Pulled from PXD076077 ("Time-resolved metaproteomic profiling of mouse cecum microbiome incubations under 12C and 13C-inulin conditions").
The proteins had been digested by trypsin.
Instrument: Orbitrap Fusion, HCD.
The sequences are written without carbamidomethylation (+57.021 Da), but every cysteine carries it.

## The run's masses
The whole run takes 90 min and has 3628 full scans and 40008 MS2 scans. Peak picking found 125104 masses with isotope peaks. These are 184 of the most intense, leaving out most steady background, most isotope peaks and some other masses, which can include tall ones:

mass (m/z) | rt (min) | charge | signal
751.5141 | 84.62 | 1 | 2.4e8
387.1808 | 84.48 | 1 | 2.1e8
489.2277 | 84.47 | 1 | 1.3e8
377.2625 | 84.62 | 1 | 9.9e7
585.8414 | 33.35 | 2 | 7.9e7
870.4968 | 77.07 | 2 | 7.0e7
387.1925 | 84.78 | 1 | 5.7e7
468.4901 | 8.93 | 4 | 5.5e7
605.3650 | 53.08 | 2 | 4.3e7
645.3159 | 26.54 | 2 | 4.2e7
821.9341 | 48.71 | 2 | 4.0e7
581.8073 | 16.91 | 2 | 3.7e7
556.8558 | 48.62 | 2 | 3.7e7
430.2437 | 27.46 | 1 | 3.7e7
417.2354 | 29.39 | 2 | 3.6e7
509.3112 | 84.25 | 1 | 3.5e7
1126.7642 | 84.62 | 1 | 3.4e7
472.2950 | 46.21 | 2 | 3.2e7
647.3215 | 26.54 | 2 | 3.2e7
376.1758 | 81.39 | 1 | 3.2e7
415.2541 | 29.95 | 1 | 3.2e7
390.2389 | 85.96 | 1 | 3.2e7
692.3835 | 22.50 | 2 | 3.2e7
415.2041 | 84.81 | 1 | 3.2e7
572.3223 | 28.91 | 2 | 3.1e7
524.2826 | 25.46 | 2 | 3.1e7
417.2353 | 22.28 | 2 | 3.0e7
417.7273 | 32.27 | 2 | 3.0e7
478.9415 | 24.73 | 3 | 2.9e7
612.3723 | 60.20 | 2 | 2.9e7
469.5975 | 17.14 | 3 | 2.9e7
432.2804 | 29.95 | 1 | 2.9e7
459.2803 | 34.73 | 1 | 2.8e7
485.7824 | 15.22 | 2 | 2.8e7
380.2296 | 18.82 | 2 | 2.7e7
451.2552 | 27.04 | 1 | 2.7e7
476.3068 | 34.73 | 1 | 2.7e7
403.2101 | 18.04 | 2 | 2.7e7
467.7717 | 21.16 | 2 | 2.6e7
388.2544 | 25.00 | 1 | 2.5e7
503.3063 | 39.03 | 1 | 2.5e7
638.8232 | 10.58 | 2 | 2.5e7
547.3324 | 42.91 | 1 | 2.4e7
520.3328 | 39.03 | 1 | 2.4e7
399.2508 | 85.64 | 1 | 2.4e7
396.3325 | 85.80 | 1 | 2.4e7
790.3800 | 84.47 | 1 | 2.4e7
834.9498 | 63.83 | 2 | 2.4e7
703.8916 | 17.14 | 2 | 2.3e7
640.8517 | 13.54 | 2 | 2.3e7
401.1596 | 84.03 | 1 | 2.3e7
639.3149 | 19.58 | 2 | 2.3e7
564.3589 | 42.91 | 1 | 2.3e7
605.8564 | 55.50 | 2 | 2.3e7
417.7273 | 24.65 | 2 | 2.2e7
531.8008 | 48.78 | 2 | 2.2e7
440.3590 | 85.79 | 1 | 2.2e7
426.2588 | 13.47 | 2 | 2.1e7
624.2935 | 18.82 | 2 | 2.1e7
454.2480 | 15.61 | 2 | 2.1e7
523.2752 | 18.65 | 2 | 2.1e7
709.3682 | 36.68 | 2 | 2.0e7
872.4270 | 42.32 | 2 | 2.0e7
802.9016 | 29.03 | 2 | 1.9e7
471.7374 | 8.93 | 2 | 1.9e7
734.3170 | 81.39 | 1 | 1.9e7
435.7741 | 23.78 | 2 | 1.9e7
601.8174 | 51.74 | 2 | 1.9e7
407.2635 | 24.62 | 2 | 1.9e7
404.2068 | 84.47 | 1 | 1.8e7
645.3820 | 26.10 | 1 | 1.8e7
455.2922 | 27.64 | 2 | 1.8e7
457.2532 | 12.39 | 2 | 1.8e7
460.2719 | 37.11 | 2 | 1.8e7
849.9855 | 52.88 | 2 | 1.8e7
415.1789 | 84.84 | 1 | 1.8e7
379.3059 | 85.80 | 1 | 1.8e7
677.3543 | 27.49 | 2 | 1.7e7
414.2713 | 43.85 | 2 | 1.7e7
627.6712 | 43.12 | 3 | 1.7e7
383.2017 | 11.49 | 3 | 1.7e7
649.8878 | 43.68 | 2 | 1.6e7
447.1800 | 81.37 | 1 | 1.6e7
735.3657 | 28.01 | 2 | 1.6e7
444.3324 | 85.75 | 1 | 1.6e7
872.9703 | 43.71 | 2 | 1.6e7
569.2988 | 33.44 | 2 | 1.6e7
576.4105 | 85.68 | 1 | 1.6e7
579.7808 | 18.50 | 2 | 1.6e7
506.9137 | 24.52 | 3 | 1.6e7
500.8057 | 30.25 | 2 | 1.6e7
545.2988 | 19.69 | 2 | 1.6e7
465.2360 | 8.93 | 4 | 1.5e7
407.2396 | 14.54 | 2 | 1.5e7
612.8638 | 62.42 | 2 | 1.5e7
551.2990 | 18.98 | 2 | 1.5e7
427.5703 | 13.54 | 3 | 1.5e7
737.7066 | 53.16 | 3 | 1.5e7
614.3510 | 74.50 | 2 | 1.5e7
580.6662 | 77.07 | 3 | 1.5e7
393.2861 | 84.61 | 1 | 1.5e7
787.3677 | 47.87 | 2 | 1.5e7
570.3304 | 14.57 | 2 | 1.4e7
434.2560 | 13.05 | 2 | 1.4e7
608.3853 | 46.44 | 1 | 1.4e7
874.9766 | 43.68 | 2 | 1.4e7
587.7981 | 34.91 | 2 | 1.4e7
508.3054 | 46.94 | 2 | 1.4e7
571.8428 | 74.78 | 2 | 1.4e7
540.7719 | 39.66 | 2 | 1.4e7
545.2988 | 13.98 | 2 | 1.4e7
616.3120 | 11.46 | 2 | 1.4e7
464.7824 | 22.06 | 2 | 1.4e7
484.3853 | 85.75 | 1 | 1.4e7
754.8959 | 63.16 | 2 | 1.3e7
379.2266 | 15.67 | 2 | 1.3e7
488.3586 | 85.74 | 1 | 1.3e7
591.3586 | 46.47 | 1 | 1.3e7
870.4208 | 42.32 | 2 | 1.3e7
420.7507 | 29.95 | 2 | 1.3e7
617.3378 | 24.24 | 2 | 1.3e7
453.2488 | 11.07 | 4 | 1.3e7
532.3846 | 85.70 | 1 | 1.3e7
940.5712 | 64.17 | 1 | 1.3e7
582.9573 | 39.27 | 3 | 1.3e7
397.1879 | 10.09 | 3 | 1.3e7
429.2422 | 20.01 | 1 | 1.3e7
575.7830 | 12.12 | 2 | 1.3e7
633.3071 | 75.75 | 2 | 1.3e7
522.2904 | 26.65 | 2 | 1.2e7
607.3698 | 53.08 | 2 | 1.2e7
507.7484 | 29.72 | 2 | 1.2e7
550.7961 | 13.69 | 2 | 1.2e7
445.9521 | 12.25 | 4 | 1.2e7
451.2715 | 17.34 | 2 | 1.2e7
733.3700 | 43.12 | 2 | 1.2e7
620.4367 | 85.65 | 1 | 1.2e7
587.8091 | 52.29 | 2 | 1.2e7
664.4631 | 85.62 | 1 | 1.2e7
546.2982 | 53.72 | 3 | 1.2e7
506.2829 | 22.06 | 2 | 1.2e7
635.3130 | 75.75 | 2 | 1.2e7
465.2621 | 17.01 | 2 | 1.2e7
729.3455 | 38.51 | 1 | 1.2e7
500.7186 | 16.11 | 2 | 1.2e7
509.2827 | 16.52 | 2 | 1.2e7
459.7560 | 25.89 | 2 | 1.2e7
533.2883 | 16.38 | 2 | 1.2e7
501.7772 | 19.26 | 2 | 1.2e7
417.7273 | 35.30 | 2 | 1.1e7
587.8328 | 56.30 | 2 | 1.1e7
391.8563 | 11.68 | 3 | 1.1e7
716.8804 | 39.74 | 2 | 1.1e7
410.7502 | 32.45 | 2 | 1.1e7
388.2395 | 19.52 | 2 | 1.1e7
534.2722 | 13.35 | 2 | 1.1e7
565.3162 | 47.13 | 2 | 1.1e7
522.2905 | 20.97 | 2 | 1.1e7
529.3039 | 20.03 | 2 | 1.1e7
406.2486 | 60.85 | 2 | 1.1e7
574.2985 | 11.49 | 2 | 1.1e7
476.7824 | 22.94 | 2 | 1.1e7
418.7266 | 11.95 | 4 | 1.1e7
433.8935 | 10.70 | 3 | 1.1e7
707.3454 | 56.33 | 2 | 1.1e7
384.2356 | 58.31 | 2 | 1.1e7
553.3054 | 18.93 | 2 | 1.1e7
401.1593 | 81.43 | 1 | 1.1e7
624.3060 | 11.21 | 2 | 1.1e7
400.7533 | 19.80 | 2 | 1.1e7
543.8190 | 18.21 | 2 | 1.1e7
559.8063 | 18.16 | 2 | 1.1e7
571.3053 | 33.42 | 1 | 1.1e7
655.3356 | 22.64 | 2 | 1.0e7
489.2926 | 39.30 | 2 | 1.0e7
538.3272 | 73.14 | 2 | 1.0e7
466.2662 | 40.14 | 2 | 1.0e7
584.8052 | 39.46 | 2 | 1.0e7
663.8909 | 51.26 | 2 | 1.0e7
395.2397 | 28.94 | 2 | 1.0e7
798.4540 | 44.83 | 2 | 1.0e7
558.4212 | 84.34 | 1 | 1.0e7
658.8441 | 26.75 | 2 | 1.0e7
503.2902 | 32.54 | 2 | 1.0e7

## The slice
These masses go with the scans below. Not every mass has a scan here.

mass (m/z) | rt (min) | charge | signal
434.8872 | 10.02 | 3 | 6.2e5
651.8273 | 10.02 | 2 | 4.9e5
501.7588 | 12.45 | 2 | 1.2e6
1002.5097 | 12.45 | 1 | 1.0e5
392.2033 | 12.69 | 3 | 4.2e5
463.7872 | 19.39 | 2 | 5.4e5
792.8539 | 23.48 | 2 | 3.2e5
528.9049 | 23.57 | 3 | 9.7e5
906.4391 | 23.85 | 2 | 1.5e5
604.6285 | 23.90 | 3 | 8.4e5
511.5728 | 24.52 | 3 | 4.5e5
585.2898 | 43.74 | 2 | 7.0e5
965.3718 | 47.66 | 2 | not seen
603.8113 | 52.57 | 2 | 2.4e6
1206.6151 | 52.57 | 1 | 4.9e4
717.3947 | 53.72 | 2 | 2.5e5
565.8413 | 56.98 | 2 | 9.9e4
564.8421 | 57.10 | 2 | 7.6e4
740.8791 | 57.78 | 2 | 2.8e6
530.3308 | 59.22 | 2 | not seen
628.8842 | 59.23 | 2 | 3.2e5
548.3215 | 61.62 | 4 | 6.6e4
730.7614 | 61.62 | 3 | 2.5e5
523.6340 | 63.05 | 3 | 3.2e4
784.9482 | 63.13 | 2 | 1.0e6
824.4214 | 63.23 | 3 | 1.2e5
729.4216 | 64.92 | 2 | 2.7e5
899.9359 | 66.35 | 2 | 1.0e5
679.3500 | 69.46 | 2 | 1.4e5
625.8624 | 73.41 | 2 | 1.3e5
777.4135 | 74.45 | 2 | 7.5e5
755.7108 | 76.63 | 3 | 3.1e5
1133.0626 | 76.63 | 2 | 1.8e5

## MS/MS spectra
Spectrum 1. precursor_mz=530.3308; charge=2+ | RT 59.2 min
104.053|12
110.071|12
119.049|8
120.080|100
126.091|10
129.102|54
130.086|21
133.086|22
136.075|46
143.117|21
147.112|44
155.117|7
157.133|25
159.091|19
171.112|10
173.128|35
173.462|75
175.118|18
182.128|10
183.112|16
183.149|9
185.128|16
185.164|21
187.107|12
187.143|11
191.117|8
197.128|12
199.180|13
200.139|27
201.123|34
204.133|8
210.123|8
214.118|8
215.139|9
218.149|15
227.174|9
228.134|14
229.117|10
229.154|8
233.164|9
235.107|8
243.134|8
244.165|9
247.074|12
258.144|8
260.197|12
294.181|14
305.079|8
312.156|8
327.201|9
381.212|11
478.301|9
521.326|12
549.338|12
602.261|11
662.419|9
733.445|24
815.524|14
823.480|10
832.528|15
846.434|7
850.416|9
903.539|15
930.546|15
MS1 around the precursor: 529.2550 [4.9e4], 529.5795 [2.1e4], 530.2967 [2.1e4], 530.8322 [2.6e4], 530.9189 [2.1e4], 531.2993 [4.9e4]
Fragment assignments:
- 147.112: y1
- 294.181: y2
- 478.301: y4
- 549.338: y5
- 662.419: y6
- 832.528: y8
- 228.134: b2
- 327.201: b3
- 129.102: y1-H2O
- 130.086: y1-NH3
- 210.123: b2-H2O
- 381.212: b4-NH3
- 200.139: a2
- 521.326: precursor-H2O++
- 120.080: imm. F
Candidate: QVVAIAAIFK
P(correct): 0.99

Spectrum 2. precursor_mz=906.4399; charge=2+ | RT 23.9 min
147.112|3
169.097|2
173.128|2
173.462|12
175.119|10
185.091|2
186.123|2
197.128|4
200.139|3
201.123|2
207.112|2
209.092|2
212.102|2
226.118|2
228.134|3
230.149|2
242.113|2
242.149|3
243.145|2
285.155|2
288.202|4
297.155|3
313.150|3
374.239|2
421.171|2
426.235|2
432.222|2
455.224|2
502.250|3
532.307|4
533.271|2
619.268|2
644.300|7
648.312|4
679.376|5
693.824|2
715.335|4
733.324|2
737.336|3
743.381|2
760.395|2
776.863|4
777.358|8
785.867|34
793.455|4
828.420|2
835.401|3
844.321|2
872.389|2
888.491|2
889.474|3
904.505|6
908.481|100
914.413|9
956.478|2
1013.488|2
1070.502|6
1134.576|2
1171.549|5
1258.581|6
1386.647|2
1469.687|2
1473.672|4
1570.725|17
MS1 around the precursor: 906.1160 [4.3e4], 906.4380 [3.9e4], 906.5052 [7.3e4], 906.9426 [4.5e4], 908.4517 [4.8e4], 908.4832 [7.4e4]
Fragment assignments:
- 175.119: y1
- 288.202: y2
- 648.312: y5
- 777.358: y6
- 914.413: y7
- 1013.488: y8
- 1070.502: y9
- 1171.549: y10
- 1258.581: y11
- 1386.647: y13
- 693.824: y13++
- 1473.672: y14
- 737.336: y14++
- 1570.725: y15
- 785.867: y15++
- 835.401: y16++
- 242.149: b3
- 426.235: b5
- 776.863: y15-H2O++
- 242.113: internal-PSG
- 313.150: internal-PSGA
Candidate: AAVPSGASTGVHEACELR
P(correct): 0.99

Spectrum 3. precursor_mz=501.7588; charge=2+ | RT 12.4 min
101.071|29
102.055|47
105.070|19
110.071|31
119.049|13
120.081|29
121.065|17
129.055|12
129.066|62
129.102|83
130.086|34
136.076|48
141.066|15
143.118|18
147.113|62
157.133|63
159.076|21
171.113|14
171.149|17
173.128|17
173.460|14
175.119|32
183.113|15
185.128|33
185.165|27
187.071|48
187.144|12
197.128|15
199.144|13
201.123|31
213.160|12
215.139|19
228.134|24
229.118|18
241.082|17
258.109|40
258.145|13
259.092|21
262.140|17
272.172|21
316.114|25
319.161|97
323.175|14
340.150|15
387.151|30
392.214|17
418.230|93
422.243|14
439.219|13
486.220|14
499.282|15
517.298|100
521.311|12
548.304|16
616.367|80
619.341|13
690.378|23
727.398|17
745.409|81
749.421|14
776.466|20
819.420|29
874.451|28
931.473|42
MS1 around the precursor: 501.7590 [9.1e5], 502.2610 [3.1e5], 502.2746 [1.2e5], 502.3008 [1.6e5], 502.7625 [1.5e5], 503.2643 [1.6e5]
Fragment assignments:
- 147.113: y1
- 262.140: y2
- 319.161: y3
- 418.230: y4
- 517.298: y5
- 616.367: y6
- 745.409: y7
- 874.451: y8
- 931.473: y9
- 129.066: b2
- 258.109: b3
- 387.151: b4
- 486.220: b5
- 129.102: y1-H2O
- 130.086: y1-NH3
- 727.398: y7-H2O
- 101.071: a2
- 159.076: internal-GE-CO
- 171.149: internal-VV-CO
- 187.071: internal-GE
- 199.144: internal-VV
- 201.123: internal-EV-CO
- 229.118: internal-EV
- 241.082: internal-EE-H2O
- 259.092: internal-EE
- 316.114: internal-GEE
- 102.055: imm. E
Candidate: AGEEVVVGDK
P(correct): 0.99

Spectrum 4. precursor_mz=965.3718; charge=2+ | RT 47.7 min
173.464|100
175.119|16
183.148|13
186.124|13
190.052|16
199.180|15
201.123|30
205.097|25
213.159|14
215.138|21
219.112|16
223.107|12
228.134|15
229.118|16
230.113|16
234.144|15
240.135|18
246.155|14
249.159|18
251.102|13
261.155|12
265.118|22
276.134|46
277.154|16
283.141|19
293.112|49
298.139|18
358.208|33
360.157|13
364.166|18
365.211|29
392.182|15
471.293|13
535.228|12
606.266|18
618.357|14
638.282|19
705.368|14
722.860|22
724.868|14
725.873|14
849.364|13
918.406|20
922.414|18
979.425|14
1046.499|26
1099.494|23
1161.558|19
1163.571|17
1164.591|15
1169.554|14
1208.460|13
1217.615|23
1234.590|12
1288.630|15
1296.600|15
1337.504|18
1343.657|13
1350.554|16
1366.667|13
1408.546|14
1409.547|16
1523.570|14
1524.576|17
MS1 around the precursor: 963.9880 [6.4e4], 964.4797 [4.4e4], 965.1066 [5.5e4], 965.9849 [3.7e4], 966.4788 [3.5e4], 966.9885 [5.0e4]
Fragment assignments:
- 175.119: y1
- 246.155: y2
- 535.228: y4
- 606.266: y5
- 849.364: y7
- 1208.460: y10
- 1337.504: y11
- 1408.546: y12
- 1523.570: y13
- 205.097: b2
- 276.134: b3
- 1409.547: y12 iso1
- 1524.576: y13 iso1
Candidate: FGAMDAEDDEGWACEAR
P(correct): 0.99

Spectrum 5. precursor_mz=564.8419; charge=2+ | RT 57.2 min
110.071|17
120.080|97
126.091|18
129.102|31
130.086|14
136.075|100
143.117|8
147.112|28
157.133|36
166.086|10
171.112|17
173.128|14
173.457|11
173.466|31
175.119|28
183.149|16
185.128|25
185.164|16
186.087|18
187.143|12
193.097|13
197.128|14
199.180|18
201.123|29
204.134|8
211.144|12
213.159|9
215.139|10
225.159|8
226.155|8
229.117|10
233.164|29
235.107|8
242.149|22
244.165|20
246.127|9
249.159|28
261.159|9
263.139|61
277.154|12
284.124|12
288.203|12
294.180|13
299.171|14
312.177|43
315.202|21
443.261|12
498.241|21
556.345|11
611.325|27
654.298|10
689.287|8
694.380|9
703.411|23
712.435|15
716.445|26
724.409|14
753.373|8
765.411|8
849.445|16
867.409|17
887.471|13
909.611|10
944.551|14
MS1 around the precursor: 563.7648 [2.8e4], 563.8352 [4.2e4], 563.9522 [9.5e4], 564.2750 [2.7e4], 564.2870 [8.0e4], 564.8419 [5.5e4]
Fragment assignments:
- 147.112: y1
- 315.202: y3
- 443.261: y5
- 556.345: y6
- 703.411: y7
- 944.551: y9
- 185.128: b2
- 129.102: y1-H2O
- 130.086: y1-NH3
- 201.123: y2-NH3
- 157.133: a2
- 242.149: internal-LGA
- 120.080: imm. F
Candidate: ALLQFLGAPAK
P(correct): 0.98

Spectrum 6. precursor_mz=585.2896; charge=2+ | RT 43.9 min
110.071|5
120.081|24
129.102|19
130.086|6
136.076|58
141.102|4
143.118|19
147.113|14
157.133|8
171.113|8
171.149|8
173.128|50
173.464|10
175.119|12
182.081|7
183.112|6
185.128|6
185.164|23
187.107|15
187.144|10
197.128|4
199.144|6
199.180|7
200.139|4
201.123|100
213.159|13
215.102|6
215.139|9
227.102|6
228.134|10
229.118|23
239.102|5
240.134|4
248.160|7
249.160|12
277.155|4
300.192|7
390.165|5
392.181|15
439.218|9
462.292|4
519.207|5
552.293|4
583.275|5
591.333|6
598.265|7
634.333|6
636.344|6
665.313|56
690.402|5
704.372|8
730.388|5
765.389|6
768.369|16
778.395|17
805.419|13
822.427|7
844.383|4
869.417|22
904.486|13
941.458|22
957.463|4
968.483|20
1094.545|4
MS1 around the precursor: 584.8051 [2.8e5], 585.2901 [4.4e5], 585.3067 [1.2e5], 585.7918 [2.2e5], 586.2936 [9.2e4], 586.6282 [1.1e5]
Fragment assignments: none
Candidate: not identified
A peptide near this m/z would explain some peaks: TVVTGIEM[+15.9949]FR (2+), giving y1 175.119, b2 201.123, b3 300.192, y4 598.265, y6 768.369, y7 869.417, y8 968.483

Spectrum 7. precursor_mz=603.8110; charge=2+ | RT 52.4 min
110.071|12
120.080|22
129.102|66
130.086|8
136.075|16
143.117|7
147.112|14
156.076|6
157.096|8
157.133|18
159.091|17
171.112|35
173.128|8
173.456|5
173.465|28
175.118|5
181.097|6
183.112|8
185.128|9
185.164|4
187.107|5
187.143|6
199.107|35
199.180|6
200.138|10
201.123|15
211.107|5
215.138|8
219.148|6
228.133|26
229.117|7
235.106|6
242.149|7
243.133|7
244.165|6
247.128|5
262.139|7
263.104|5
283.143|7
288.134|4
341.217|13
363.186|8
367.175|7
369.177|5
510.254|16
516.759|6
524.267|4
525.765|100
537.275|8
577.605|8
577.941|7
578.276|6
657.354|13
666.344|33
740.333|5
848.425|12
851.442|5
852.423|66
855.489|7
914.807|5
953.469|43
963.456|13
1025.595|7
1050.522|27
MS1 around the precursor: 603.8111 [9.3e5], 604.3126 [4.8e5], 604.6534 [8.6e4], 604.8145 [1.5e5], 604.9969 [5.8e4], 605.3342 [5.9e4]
Fragment assignments:
- 147.112: y1
- 262.139: y2
- 363.186: y3
- 510.254: y4
- 666.344: y6
- 852.423: y7
- 953.469: y8
- 1050.522: y9
- 525.765: y9++
- 157.096: b2
- 130.086: y1-NH3
- 516.759: y9-H2O++
- 129.102: a2
- 171.112: internal-PT-CO
- 181.097: internal-PT-H2O
- 199.107: internal-PT
- 288.134: internal-TW
- 120.080: imm. F
- 159.091: imm. W
Candidate: GVPTWGVFTDK
P(correct): 0.99

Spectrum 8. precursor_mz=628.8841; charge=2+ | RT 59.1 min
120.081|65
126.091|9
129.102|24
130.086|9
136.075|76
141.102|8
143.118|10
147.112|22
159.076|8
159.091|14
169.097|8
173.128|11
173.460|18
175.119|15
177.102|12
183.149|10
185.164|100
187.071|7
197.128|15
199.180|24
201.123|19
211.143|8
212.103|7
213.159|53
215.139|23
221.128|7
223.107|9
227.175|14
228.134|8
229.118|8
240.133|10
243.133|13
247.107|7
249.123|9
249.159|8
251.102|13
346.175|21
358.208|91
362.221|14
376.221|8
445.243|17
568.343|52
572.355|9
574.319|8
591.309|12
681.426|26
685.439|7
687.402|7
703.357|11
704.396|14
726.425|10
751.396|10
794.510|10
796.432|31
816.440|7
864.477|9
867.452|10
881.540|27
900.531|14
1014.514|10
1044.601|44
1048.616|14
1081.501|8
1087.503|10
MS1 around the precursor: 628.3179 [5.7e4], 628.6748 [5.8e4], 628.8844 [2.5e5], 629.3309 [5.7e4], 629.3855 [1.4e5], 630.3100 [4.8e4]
Fragment assignments:
- 147.112: y1
- 358.208: y3
- 568.343: y5
- 681.426: y6
- 794.510: y7
- 881.540: y8
- 1044.601: y9
- 213.159: b2
- 376.221: b3
- 129.102: y1-H2O
- 130.086: y1-NH3
- 445.243: b4-H2O
- 185.164: a2
- 173.128: internal-SI-CO
- 183.149: internal-LP-CO
- 199.180: internal-IL-CO
- 201.123: internal-SI
- 211.143: internal-LP
- 212.103: internal-PN
- 223.107: internal-YS-CO
- 227.175: internal-IL
- 251.102: internal-YS
- 136.075: imm. Y
Candidate: LVYSILPIPNK
P(correct): 0.50
Could also be: LVYSLLPIPNK (0.50)

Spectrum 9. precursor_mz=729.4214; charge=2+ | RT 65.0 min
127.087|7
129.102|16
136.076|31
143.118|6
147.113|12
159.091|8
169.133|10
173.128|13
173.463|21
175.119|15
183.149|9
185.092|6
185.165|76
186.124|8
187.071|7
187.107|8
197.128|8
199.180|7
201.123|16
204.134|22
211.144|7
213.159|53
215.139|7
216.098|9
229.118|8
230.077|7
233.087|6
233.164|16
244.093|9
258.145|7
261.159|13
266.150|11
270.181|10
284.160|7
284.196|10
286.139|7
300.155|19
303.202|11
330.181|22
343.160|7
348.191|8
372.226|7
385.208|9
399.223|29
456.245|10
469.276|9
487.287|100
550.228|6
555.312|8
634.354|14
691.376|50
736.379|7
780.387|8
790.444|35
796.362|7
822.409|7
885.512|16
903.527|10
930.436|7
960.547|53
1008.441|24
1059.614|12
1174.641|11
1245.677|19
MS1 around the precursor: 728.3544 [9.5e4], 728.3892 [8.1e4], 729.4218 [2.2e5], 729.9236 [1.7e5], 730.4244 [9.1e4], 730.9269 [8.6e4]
Fragment assignments:
- 147.113: y1
- 204.134: y2
- 303.202: y3
- 487.287: y5
- 634.354: y6
- 691.376: y7
- 790.444: y8
- 903.527: y9
- 960.547: y10
- 1059.614: y11
- 1174.641: y12
- 1245.677: y13
- 213.159: b2
- 284.196: b3
- 399.223: b4
- 555.312: b6
- 129.102: y1-H2O
- 186.124: y2-H2O
- 187.107: y2-NH3
- 372.226: y4-H2O
- 469.276: y5-H2O
- 885.512: y9-H2O
- 185.165: a2
- 185.092: internal-PS
- 187.071: internal-AD
- 266.150: internal-PSV-H2O
- 270.181: internal-VGL
- 284.160: internal-PSV
- 286.139: internal-ADV
- 300.155: internal-LAD
- 343.160: internal-ADVG
- 385.208: internal-DVGL
Candidate: VLADVGLVGFPSVGK
P(correct): 0.99

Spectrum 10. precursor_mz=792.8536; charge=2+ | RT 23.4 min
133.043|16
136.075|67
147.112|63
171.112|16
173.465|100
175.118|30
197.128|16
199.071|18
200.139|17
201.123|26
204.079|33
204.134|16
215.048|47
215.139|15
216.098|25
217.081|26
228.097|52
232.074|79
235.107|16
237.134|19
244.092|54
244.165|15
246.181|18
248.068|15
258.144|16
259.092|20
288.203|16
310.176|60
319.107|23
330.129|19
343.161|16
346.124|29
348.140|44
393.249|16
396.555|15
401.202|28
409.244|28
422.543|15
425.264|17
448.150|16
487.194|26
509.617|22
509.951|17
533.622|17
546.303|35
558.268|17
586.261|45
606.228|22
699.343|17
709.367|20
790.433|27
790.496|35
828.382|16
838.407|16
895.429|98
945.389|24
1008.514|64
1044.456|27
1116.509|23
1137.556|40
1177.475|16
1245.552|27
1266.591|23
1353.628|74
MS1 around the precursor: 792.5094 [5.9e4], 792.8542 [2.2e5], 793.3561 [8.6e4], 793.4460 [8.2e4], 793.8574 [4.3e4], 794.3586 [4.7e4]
Fragment assignments:
- 147.112: y1
- 310.176: y2
- 409.244: y3
- 546.303: y4
- 709.367: y5
- 838.407: y6
- 895.429: y7
- 1008.514: y8
- 1137.556: y9
- 1266.591: y10
- 1353.628: y11
- 232.074: b2
- 319.107: b3
- 448.150: b4
- 204.079: a2
- 346.124: internal-SEE
- 487.194: internal-GEYH
- 133.043: imm. C(cam)
- 136.075: imm. Y
Candidate: ACSEELGEYHVYK
P(correct): 0.99

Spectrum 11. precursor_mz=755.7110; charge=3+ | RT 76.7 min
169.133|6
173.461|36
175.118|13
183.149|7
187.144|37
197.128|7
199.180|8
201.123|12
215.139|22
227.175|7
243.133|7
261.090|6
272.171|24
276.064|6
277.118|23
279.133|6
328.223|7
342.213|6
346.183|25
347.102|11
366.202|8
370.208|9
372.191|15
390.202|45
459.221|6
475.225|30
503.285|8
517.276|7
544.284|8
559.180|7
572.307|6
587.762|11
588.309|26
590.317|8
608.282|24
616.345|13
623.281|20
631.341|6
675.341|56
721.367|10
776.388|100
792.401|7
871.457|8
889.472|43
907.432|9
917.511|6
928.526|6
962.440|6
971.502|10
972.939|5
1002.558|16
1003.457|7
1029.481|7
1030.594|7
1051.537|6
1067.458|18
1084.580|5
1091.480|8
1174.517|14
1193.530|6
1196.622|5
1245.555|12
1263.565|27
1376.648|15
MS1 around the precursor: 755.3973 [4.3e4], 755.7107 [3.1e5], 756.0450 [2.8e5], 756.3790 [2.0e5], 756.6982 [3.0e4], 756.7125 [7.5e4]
Fragment assignments:
- 175.118: y1
- 346.183: y3
- 475.225: y4
- 588.309: y5
- 675.341: y6
- 889.472: y8
- 1002.558: y9
- 370.208: b5
- 517.276: b6
- 616.345: b7
- 962.440: b10
- 1091.480: b11
- 1263.565: b13
- 1376.648: b14
- 871.457: y8-H2O
- 1174.517: b12-H2O
- 1245.555: b13-H2O
- 342.213: a5
- 187.144: internal-LT-CO
- 197.128: internal-LT-H2O
- 199.180: internal-LL-CO
- 201.123: internal-SI
- 215.139: internal-LT
- 227.175: internal-LL
- 243.133: internal-IE
- 328.223: internal-LLT
- 347.102: internal-CGE
Candidate: LGAGAFVCGEETALLTSIEGNR
P(correct): 0.99

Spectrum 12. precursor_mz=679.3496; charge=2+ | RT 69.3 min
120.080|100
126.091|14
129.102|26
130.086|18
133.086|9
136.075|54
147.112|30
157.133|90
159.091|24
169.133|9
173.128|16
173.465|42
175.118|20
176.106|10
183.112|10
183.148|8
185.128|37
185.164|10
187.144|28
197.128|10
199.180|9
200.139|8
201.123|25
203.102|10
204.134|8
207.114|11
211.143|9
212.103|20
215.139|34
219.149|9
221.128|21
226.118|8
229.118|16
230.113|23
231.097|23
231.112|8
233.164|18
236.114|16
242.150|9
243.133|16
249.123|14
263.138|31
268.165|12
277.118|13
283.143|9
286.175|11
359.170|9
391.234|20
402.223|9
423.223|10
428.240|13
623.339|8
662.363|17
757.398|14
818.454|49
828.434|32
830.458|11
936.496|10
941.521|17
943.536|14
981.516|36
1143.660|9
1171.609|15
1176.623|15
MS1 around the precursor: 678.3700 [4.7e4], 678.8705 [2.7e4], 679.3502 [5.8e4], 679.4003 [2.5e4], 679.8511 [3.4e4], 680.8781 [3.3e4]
Fragment assignments:
- 175.118: y1
- 662.363: y6
- 818.454: y8
- 981.516: y9
- 230.113: b3
- 212.103: b3-H2O
- 359.170: b4-H2O
- 268.165: internal-TAL-H2O
- 286.175: internal-TAL
- 120.080: imm. F
- 136.075: imm. Y
Candidate: GATFYGVATALMR
P(correct): 0.90

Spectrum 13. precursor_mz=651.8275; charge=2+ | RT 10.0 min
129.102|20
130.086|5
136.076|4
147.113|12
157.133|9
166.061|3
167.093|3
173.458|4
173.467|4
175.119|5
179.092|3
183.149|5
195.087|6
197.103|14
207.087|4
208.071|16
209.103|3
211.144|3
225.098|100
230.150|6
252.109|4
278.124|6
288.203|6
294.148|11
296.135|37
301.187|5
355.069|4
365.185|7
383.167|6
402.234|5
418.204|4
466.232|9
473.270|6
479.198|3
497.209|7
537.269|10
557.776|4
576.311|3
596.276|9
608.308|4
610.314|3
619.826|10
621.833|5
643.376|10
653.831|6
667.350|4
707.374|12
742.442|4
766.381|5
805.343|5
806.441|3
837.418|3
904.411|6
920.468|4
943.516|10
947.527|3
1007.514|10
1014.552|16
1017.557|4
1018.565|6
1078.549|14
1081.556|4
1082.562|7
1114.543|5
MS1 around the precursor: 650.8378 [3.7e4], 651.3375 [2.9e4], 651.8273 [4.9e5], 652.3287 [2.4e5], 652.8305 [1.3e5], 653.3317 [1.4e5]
Fragment assignments:
- 147.113: y1
- 294.148: y2
- 365.185: y3
- 466.232: y4
- 537.269: y5
- 707.374: y7
- 806.441: y8
- 1007.514: y10
- 1078.549: y11
- 608.308: y12++
- 225.098: b2
- 296.135: b3
- 383.167: b4
- 497.209: b5
- 596.276: b6
- 766.381: b8
- 837.418: b9
- 129.102: y1-H2O
- 130.086: y1-NH3
- 230.150: y2-CH4SO
- 301.187: y3-CH4SO
- 402.234: y4-CH4SO
- 473.270: y5-CH4SO
- 643.376: y7-CH4SO
- 742.442: y8-CH4SO
- 943.516: y10-CH4SO
- 1014.552: y11-CH4SO
- 576.311: y12-CH4SO++
- 207.087: b2-H2O
- 278.124: b3-H2O
- 479.198: b5-H2O
- 197.103: a2
- 619.826: precursor-CH4SO++
- 209.103: internal-HA
Candidate: SHASNVGIATAM[+15.9949]K
P(correct): 0.99

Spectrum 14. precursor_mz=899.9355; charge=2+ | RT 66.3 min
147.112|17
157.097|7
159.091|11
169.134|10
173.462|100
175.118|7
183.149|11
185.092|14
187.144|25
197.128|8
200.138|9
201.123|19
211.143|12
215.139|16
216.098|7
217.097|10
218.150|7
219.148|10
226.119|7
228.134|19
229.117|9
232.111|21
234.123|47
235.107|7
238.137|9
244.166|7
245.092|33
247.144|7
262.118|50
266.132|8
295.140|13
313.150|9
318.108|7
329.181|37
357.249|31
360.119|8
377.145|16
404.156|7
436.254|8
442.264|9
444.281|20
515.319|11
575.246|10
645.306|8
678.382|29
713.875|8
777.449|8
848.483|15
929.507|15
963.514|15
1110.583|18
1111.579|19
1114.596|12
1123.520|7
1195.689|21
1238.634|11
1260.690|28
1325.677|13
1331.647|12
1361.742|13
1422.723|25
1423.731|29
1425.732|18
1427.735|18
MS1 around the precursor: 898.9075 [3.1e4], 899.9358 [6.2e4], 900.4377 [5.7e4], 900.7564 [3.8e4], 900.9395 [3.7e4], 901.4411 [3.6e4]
Fragment assignments:
- 147.112: y1
- 357.249: y3
- 444.281: y4
- 515.319: y5
- 678.382: y6
- 777.449: y7
- 848.483: y8
- 963.514: y9
- 1110.583: y10
- 1238.634: y11
- 1325.677: y12
- 1422.723: y13
- 262.118: b2
- 377.145: b3
- 245.092: b2-NH3
- 360.119: b3-NH3
- 234.123: a2
- 295.140: internal-PSQ-H2O
- 313.150: internal-PSQ
- 575.246: internal-PSQFD
- 1111.579: y10 iso1
- 1423.731: y13 iso1
Candidate: NFDPSQFDAVYASPLK
P(correct): 0.99

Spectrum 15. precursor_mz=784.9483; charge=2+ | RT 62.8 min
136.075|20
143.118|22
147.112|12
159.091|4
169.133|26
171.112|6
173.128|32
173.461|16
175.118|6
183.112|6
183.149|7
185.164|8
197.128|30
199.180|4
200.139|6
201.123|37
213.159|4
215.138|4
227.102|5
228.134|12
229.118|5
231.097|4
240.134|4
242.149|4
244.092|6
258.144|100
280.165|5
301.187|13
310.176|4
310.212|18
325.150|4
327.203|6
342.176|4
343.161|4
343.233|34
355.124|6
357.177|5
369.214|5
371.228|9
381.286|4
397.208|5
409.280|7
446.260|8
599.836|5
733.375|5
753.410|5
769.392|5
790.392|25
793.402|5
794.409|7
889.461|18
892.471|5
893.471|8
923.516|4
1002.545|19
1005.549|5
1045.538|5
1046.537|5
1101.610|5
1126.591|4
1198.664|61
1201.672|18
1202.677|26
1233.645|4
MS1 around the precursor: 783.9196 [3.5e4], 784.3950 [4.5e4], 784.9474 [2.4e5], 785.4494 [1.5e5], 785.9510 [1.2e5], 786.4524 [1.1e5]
Fragment assignments:
- 147.112: y1
- 446.260: y4
- 733.375: y7
- 790.392: y8
- 889.461: y9
- 1002.545: y10
- 1101.610: y11
- 1198.664: y12
- 599.836: y12++
- 201.123: b2
- 258.144: b3
- 371.228: b4
- 183.112: b2-H2O
- 240.134: b3-H2O
- 173.128: a2
- 343.233: a4
- 143.118: internal-LG-CO
- 169.133: internal-PV-CO
- 171.112: internal-LG
- 185.164: internal-VI-CO
- 197.128: internal-PV
- 213.159: internal-VI
- 228.134: internal-VGA
- 229.118: internal-VE
- 310.212: internal-IPV
- 409.280: internal-PVIV
Candidate: SLGIPVIVGATDAVEK
P(correct): 0.99

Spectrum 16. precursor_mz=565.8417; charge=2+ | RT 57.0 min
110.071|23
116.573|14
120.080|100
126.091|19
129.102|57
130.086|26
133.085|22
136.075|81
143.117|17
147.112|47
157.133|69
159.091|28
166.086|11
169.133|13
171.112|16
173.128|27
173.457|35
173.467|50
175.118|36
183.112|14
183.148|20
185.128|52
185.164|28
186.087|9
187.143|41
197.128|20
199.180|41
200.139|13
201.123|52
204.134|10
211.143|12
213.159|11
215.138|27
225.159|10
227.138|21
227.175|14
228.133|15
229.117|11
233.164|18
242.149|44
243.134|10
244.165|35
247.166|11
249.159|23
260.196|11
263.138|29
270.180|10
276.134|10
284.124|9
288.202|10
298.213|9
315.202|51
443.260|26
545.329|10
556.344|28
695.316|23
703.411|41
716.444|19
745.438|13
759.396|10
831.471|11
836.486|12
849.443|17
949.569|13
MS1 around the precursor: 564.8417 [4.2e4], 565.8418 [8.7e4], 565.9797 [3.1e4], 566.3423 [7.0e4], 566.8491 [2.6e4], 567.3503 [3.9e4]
Fragment assignments:
- 147.112: y1
- 315.202: y3
- 443.260: y5
- 556.344: y6
- 703.411: y7
- 831.471: y8
- 185.128: b2
- 298.213: b3
- 129.102: y1-H2O
- 130.086: y1-NH3
- 200.139: y2-H2O
- 201.123: y2-NH3
- 157.133: a2
- 242.149: internal-LGA
- 120.080: imm. F
Candidate: ALLQFLGAPAK picked at isotope +2
P(correct): 0.90

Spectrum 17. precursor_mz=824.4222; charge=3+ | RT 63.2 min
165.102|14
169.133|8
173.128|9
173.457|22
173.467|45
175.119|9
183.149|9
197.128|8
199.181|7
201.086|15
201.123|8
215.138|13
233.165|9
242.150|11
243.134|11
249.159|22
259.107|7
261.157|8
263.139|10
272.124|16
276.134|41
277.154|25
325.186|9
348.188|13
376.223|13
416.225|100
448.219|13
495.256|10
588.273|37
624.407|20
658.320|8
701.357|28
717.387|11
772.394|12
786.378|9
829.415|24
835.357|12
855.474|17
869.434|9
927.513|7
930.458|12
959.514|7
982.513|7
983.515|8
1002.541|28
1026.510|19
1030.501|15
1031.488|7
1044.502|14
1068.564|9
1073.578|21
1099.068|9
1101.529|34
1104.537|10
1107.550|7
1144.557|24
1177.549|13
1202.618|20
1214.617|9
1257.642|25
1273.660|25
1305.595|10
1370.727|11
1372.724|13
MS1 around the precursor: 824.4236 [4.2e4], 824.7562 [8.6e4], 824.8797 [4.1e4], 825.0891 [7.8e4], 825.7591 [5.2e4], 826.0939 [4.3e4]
Fragment assignments:
- 175.119: y1
- 416.225: y4
- 588.273: y6
- 701.357: y7
- 772.394: y8
- 829.415: y9
- 930.458: y10
- 1044.502: y12
- 1101.529: y13
- 1214.617: y14
- 276.134: b2
- 835.357: b7
- 1144.557: b10
- 1257.642: b11
- 1370.727: b12
- 259.107: b2-NH3
- 169.133: internal-PV-CO
- 197.128: internal-PV
- 242.150: internal-GAI
Candidate: FQMAGYHPVILIGGGTGAIGDPSGR
P(correct): 0.99
Probable co-eluting peptide: AEAAQM[+15.9949]LMQYFSNK (2+), giving b2 201.086, y2 261.157, b3 272.124, y3 348.188, y4 495.256, y5 658.320, y6 786.378, y8 1030.501, y10 1305.595

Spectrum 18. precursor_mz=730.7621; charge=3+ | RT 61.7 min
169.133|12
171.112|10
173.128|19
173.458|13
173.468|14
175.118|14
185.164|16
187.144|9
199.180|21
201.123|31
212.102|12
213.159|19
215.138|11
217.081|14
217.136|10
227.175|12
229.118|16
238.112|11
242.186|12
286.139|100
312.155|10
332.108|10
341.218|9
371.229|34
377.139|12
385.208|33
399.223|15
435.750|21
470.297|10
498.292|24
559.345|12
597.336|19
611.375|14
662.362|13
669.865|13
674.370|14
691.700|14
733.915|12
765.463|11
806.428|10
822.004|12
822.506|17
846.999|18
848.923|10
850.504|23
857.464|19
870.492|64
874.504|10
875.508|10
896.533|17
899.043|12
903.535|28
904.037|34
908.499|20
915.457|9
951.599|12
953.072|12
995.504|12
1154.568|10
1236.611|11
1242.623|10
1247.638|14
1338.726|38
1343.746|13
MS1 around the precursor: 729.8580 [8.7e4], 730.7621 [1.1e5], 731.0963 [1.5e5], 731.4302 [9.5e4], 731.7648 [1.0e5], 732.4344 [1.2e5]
Fragment assignments:
- 187.144: y3++
- 559.345: y5
- 674.370: y6
- 870.492: y8
- 435.750: y8++
- 1338.726: y13
- 669.865: y13++
- 733.915: y14++
- 846.999: y16++
- 896.533: y17++
- 953.072: y18++
- 171.112: b2
- 286.139: b3
- 399.223: b4
- 498.292: b5
- 611.375: b6
- 242.186: y2-H2O
- 371.229: a4
- 470.297: a5
- 312.155: internal-PVD
- 385.208: internal-GDIV
Candidate: IGDIVLIKPGSQVPVDGEIIK
P(correct): 0.99

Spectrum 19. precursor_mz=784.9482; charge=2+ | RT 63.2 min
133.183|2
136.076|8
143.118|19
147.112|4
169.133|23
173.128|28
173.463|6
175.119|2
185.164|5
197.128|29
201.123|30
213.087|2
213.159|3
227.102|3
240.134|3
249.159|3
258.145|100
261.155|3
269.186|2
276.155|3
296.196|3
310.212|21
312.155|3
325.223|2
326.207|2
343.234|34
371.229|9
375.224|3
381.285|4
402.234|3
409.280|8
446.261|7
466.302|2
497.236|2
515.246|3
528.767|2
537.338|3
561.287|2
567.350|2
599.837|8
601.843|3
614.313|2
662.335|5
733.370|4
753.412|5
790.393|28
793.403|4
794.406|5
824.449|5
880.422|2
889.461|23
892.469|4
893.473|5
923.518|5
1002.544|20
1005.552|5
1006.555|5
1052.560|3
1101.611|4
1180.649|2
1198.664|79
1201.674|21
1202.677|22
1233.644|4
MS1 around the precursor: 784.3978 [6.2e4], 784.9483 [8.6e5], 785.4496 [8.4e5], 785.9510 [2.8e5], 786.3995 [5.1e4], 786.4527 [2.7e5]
The same precursor as scan 15 and at about the same time. The peaks in common include scan 15's y4, y7, y8, y9, y10, y11, y12 and y12++.
Fragment assignments:
- 147.112: y1
- 276.155: y2
- 375.224: y3
- 446.261: y4
- 561.287: y5
- 662.335: y6
- 733.370: y7
- 790.393: y8
- 889.461: y9
- 1002.544: y10
- 1101.611: y11
- 1198.664: y12
- 599.837: y12++
- 201.123: b2
- 258.145: b3
- 371.229: b4
- 567.350: b6
- 1180.649: y12-H2O
- 240.134: b3-H2O
- 173.128: a2
- 343.234: a4
- 169.133: internal-PV-CO
- 185.164: internal-VI-CO
- 197.128: internal-PV
- 213.159: internal-VI
- 310.212: internal-IPV
- 409.280: internal-PVIV
- 466.302: internal-PVIVG
- 537.338: internal-PVIVGA
Candidate: SLGIPVIVGATDAVEK
P(correct): 0.99

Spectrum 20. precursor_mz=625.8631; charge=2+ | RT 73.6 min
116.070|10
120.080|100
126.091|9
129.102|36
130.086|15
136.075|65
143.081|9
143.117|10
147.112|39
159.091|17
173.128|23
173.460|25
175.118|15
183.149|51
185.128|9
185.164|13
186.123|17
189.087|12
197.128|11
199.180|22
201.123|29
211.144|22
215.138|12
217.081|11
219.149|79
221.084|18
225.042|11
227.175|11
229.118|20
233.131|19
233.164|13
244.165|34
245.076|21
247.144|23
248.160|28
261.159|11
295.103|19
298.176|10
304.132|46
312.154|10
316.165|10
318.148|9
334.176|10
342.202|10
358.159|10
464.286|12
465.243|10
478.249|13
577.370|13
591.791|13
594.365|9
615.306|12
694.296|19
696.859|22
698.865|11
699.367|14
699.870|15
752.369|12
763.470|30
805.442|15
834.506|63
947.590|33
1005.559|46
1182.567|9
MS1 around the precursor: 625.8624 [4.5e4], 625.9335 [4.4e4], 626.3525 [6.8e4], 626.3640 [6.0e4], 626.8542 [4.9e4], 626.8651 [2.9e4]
Fragment assignments:
- 147.112: y1
- 464.286: y4
- 577.370: y5
- 763.470: y7
- 834.506: y8
- 947.590: y9
- 304.132: b3
- 130.086: y1-NH3
- 129.102: a2
- 318.148: internal-GM[+15.9949]I
- 120.080: imm. F
Candidate: VGM[+15.9949]IASVLGFLK
P(correct): 0.99

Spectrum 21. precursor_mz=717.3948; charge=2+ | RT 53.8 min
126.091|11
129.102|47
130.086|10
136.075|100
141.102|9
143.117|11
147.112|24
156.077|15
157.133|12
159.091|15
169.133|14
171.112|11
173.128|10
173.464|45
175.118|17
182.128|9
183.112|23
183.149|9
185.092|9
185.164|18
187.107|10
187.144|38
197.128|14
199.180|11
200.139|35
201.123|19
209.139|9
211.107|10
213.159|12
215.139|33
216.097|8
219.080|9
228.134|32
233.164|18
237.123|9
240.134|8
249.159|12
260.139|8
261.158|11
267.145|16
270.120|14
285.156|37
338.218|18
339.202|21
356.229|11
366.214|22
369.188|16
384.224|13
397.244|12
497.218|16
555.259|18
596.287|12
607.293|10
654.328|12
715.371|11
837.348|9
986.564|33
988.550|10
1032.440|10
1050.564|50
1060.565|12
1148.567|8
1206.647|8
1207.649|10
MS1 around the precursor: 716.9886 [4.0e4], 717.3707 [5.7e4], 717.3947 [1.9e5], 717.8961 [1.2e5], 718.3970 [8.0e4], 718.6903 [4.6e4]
Fragment assignments:
- 147.112: y1
- 261.158: y2
- 555.259: y4
- 654.328: y5
- 1050.564: y9
- 1206.647: y11
- 228.134: b2
- 285.156: b3
- 384.224: b4
- 129.102: y1-H2O
- 130.086: y1-NH3
- 986.564: y9-CH4SO
- 211.107: b2-NH3
- 267.145: b3-H2O
- 366.214: b4-H2O
- 200.139: a2
- 356.229: a4
- 397.244: internal-VPSI
- 1207.649: y11 iso1
Candidate: QVGVPSIVVFM[+15.9949]NK
P(correct): 0.99

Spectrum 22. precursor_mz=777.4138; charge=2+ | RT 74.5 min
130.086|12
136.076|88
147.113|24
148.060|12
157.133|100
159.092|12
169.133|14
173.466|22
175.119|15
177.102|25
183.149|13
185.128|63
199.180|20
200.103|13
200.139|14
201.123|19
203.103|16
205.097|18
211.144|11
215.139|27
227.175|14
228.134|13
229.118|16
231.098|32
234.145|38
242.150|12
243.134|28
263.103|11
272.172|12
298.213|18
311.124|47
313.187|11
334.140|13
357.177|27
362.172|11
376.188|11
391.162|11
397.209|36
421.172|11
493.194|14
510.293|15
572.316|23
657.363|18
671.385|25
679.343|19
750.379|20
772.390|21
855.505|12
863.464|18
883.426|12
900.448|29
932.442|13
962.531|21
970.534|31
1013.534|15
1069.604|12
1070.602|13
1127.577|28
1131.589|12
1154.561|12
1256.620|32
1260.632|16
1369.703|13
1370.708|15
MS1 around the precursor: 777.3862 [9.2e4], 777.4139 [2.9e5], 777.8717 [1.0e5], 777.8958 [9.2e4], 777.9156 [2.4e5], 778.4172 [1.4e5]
Fragment assignments:
- 147.113: y1
- 234.145: y2
- 397.209: y3
- 510.293: y4
- 657.363: y5
- 772.390: y6
- 900.448: y7
- 1013.534: y8
- 1127.577: y9
- 1256.620: y10
- 1369.703: y11
- 185.128: b2
- 298.213: b3
- 130.086: y1-NH3
- 883.426: y7-NH3
- 157.133: a2
- 199.180: internal-II-CO
- 200.139: internal-NL-CO
- 215.139: internal-IE-CO
- 227.175: internal-II
- 228.134: internal-NL
- 242.150: internal-LQ
- 243.134: internal-IE
- 263.103: internal-DF
- 357.177: internal-IEN
- 376.188: internal-DFL
- 391.162: internal-QDF
- 136.076: imm. Y
- 1370.708: y11 iso1
Candidate: AIIENLQDFLYSK
P(correct): 0.99

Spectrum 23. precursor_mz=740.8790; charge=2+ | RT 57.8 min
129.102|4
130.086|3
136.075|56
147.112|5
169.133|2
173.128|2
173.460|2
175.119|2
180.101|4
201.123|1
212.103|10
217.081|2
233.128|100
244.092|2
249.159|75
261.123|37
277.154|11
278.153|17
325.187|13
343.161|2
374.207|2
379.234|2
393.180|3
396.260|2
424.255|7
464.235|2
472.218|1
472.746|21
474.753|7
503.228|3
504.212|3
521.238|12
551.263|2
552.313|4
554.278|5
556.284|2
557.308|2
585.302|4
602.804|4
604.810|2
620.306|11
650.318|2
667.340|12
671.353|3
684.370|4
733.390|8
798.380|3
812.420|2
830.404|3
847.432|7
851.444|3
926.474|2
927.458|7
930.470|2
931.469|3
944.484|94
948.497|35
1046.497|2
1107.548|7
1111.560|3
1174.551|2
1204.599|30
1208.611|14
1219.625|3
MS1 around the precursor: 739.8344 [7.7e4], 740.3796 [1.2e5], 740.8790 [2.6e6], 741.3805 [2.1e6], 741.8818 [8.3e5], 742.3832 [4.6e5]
Fragment assignments:
- 147.112: y1
- 278.153: y2
- 393.180: y3
- 521.238: y4
- 620.306: y5
- 733.390: y6
- 847.432: y7
- 944.484: y8
- 472.746: y8++
- 1107.548: y9
- 554.278: y9++
- 1204.599: y10
- 602.804: y10++
- 277.154: b2
- 374.207: b3
- 129.102: y1-H2O
- 130.086: y1-NH3
- 261.123: y2-NH3
- 503.228: y4-H2O
- 504.212: y4-NH3
- 830.404: y7-NH3
- 926.474: y8-H2O
- 927.458: y8-NH3
- 464.235: y8-NH3++
- 249.159: a2
- 212.103: internal-PN
- 244.092: internal-QD
- 325.187: internal-PNL
- 343.161: internal-VQD
- 424.255: internal-PNLV
- 472.218: internal-PYPN
- 552.313: internal-PNLVQ
- 585.302: internal-PYPNL
- 667.340: internal-PNLVQD
- 684.370: internal-PYPNLV
- 136.075: imm. Y
Candidate: YIPYPNLVQDMK
P(correct): 0.99

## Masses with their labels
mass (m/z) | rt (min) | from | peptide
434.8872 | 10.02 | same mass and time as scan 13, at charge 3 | SHASNVGIATAM[+15.9949]K
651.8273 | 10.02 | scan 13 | SHASNVGIATAM[+15.9949]K
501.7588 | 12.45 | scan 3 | AGEEVVVGDK
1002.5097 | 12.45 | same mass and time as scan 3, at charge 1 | AGEEVVVGDK
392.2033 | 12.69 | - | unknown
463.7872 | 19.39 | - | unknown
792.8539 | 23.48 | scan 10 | ACSEELGEYHVYK
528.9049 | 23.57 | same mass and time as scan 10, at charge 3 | ACSEELGEYHVYK
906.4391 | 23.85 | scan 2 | AAVPSGASTGVHEACELR
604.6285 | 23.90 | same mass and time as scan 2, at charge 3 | AAVPSGASTGVHEACELR
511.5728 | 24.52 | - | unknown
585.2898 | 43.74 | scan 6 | unknown
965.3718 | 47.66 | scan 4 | FGAMDAEDDEGWACEAR
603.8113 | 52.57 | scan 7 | GVPTWGVFTDK
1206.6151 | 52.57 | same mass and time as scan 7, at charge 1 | GVPTWGVFTDK
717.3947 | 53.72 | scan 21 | QVGVPSIVVFM[+15.9949]NK
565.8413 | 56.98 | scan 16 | ALLQFLGAPAK picked at isotope +2
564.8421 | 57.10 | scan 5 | ALLQFLGAPAK
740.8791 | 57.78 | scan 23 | YIPYPNLVQDMK
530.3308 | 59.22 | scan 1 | QVVAIAAIFK
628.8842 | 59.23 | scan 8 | LVYSILPIPNK (I or L uncertain)
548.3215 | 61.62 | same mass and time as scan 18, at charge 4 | IGDIVLIKPGSQVPVDGEIIK
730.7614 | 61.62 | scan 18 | IGDIVLIKPGSQVPVDGEIIK
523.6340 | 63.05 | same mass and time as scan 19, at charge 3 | SLGIPVIVGATDAVEK
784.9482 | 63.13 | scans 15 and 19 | SLGIPVIVGATDAVEK
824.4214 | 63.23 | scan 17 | FQMAGYHPVILIGGGTGAIGDPSGR
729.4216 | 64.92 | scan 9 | VLADVGLVGFPSVGK
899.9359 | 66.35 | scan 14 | NFDPSQFDAVYASPLK
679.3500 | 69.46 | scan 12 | GATFYGVATALMR
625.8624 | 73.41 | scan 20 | VGM[+15.9949]IASVLGFLK
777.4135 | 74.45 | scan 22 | AIIENLQDFLYSK
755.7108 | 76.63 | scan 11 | LGAGAFVCGEETALLTSIEGNR
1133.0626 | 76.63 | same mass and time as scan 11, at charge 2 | LGAGAFVCGEETALLTSIEGNR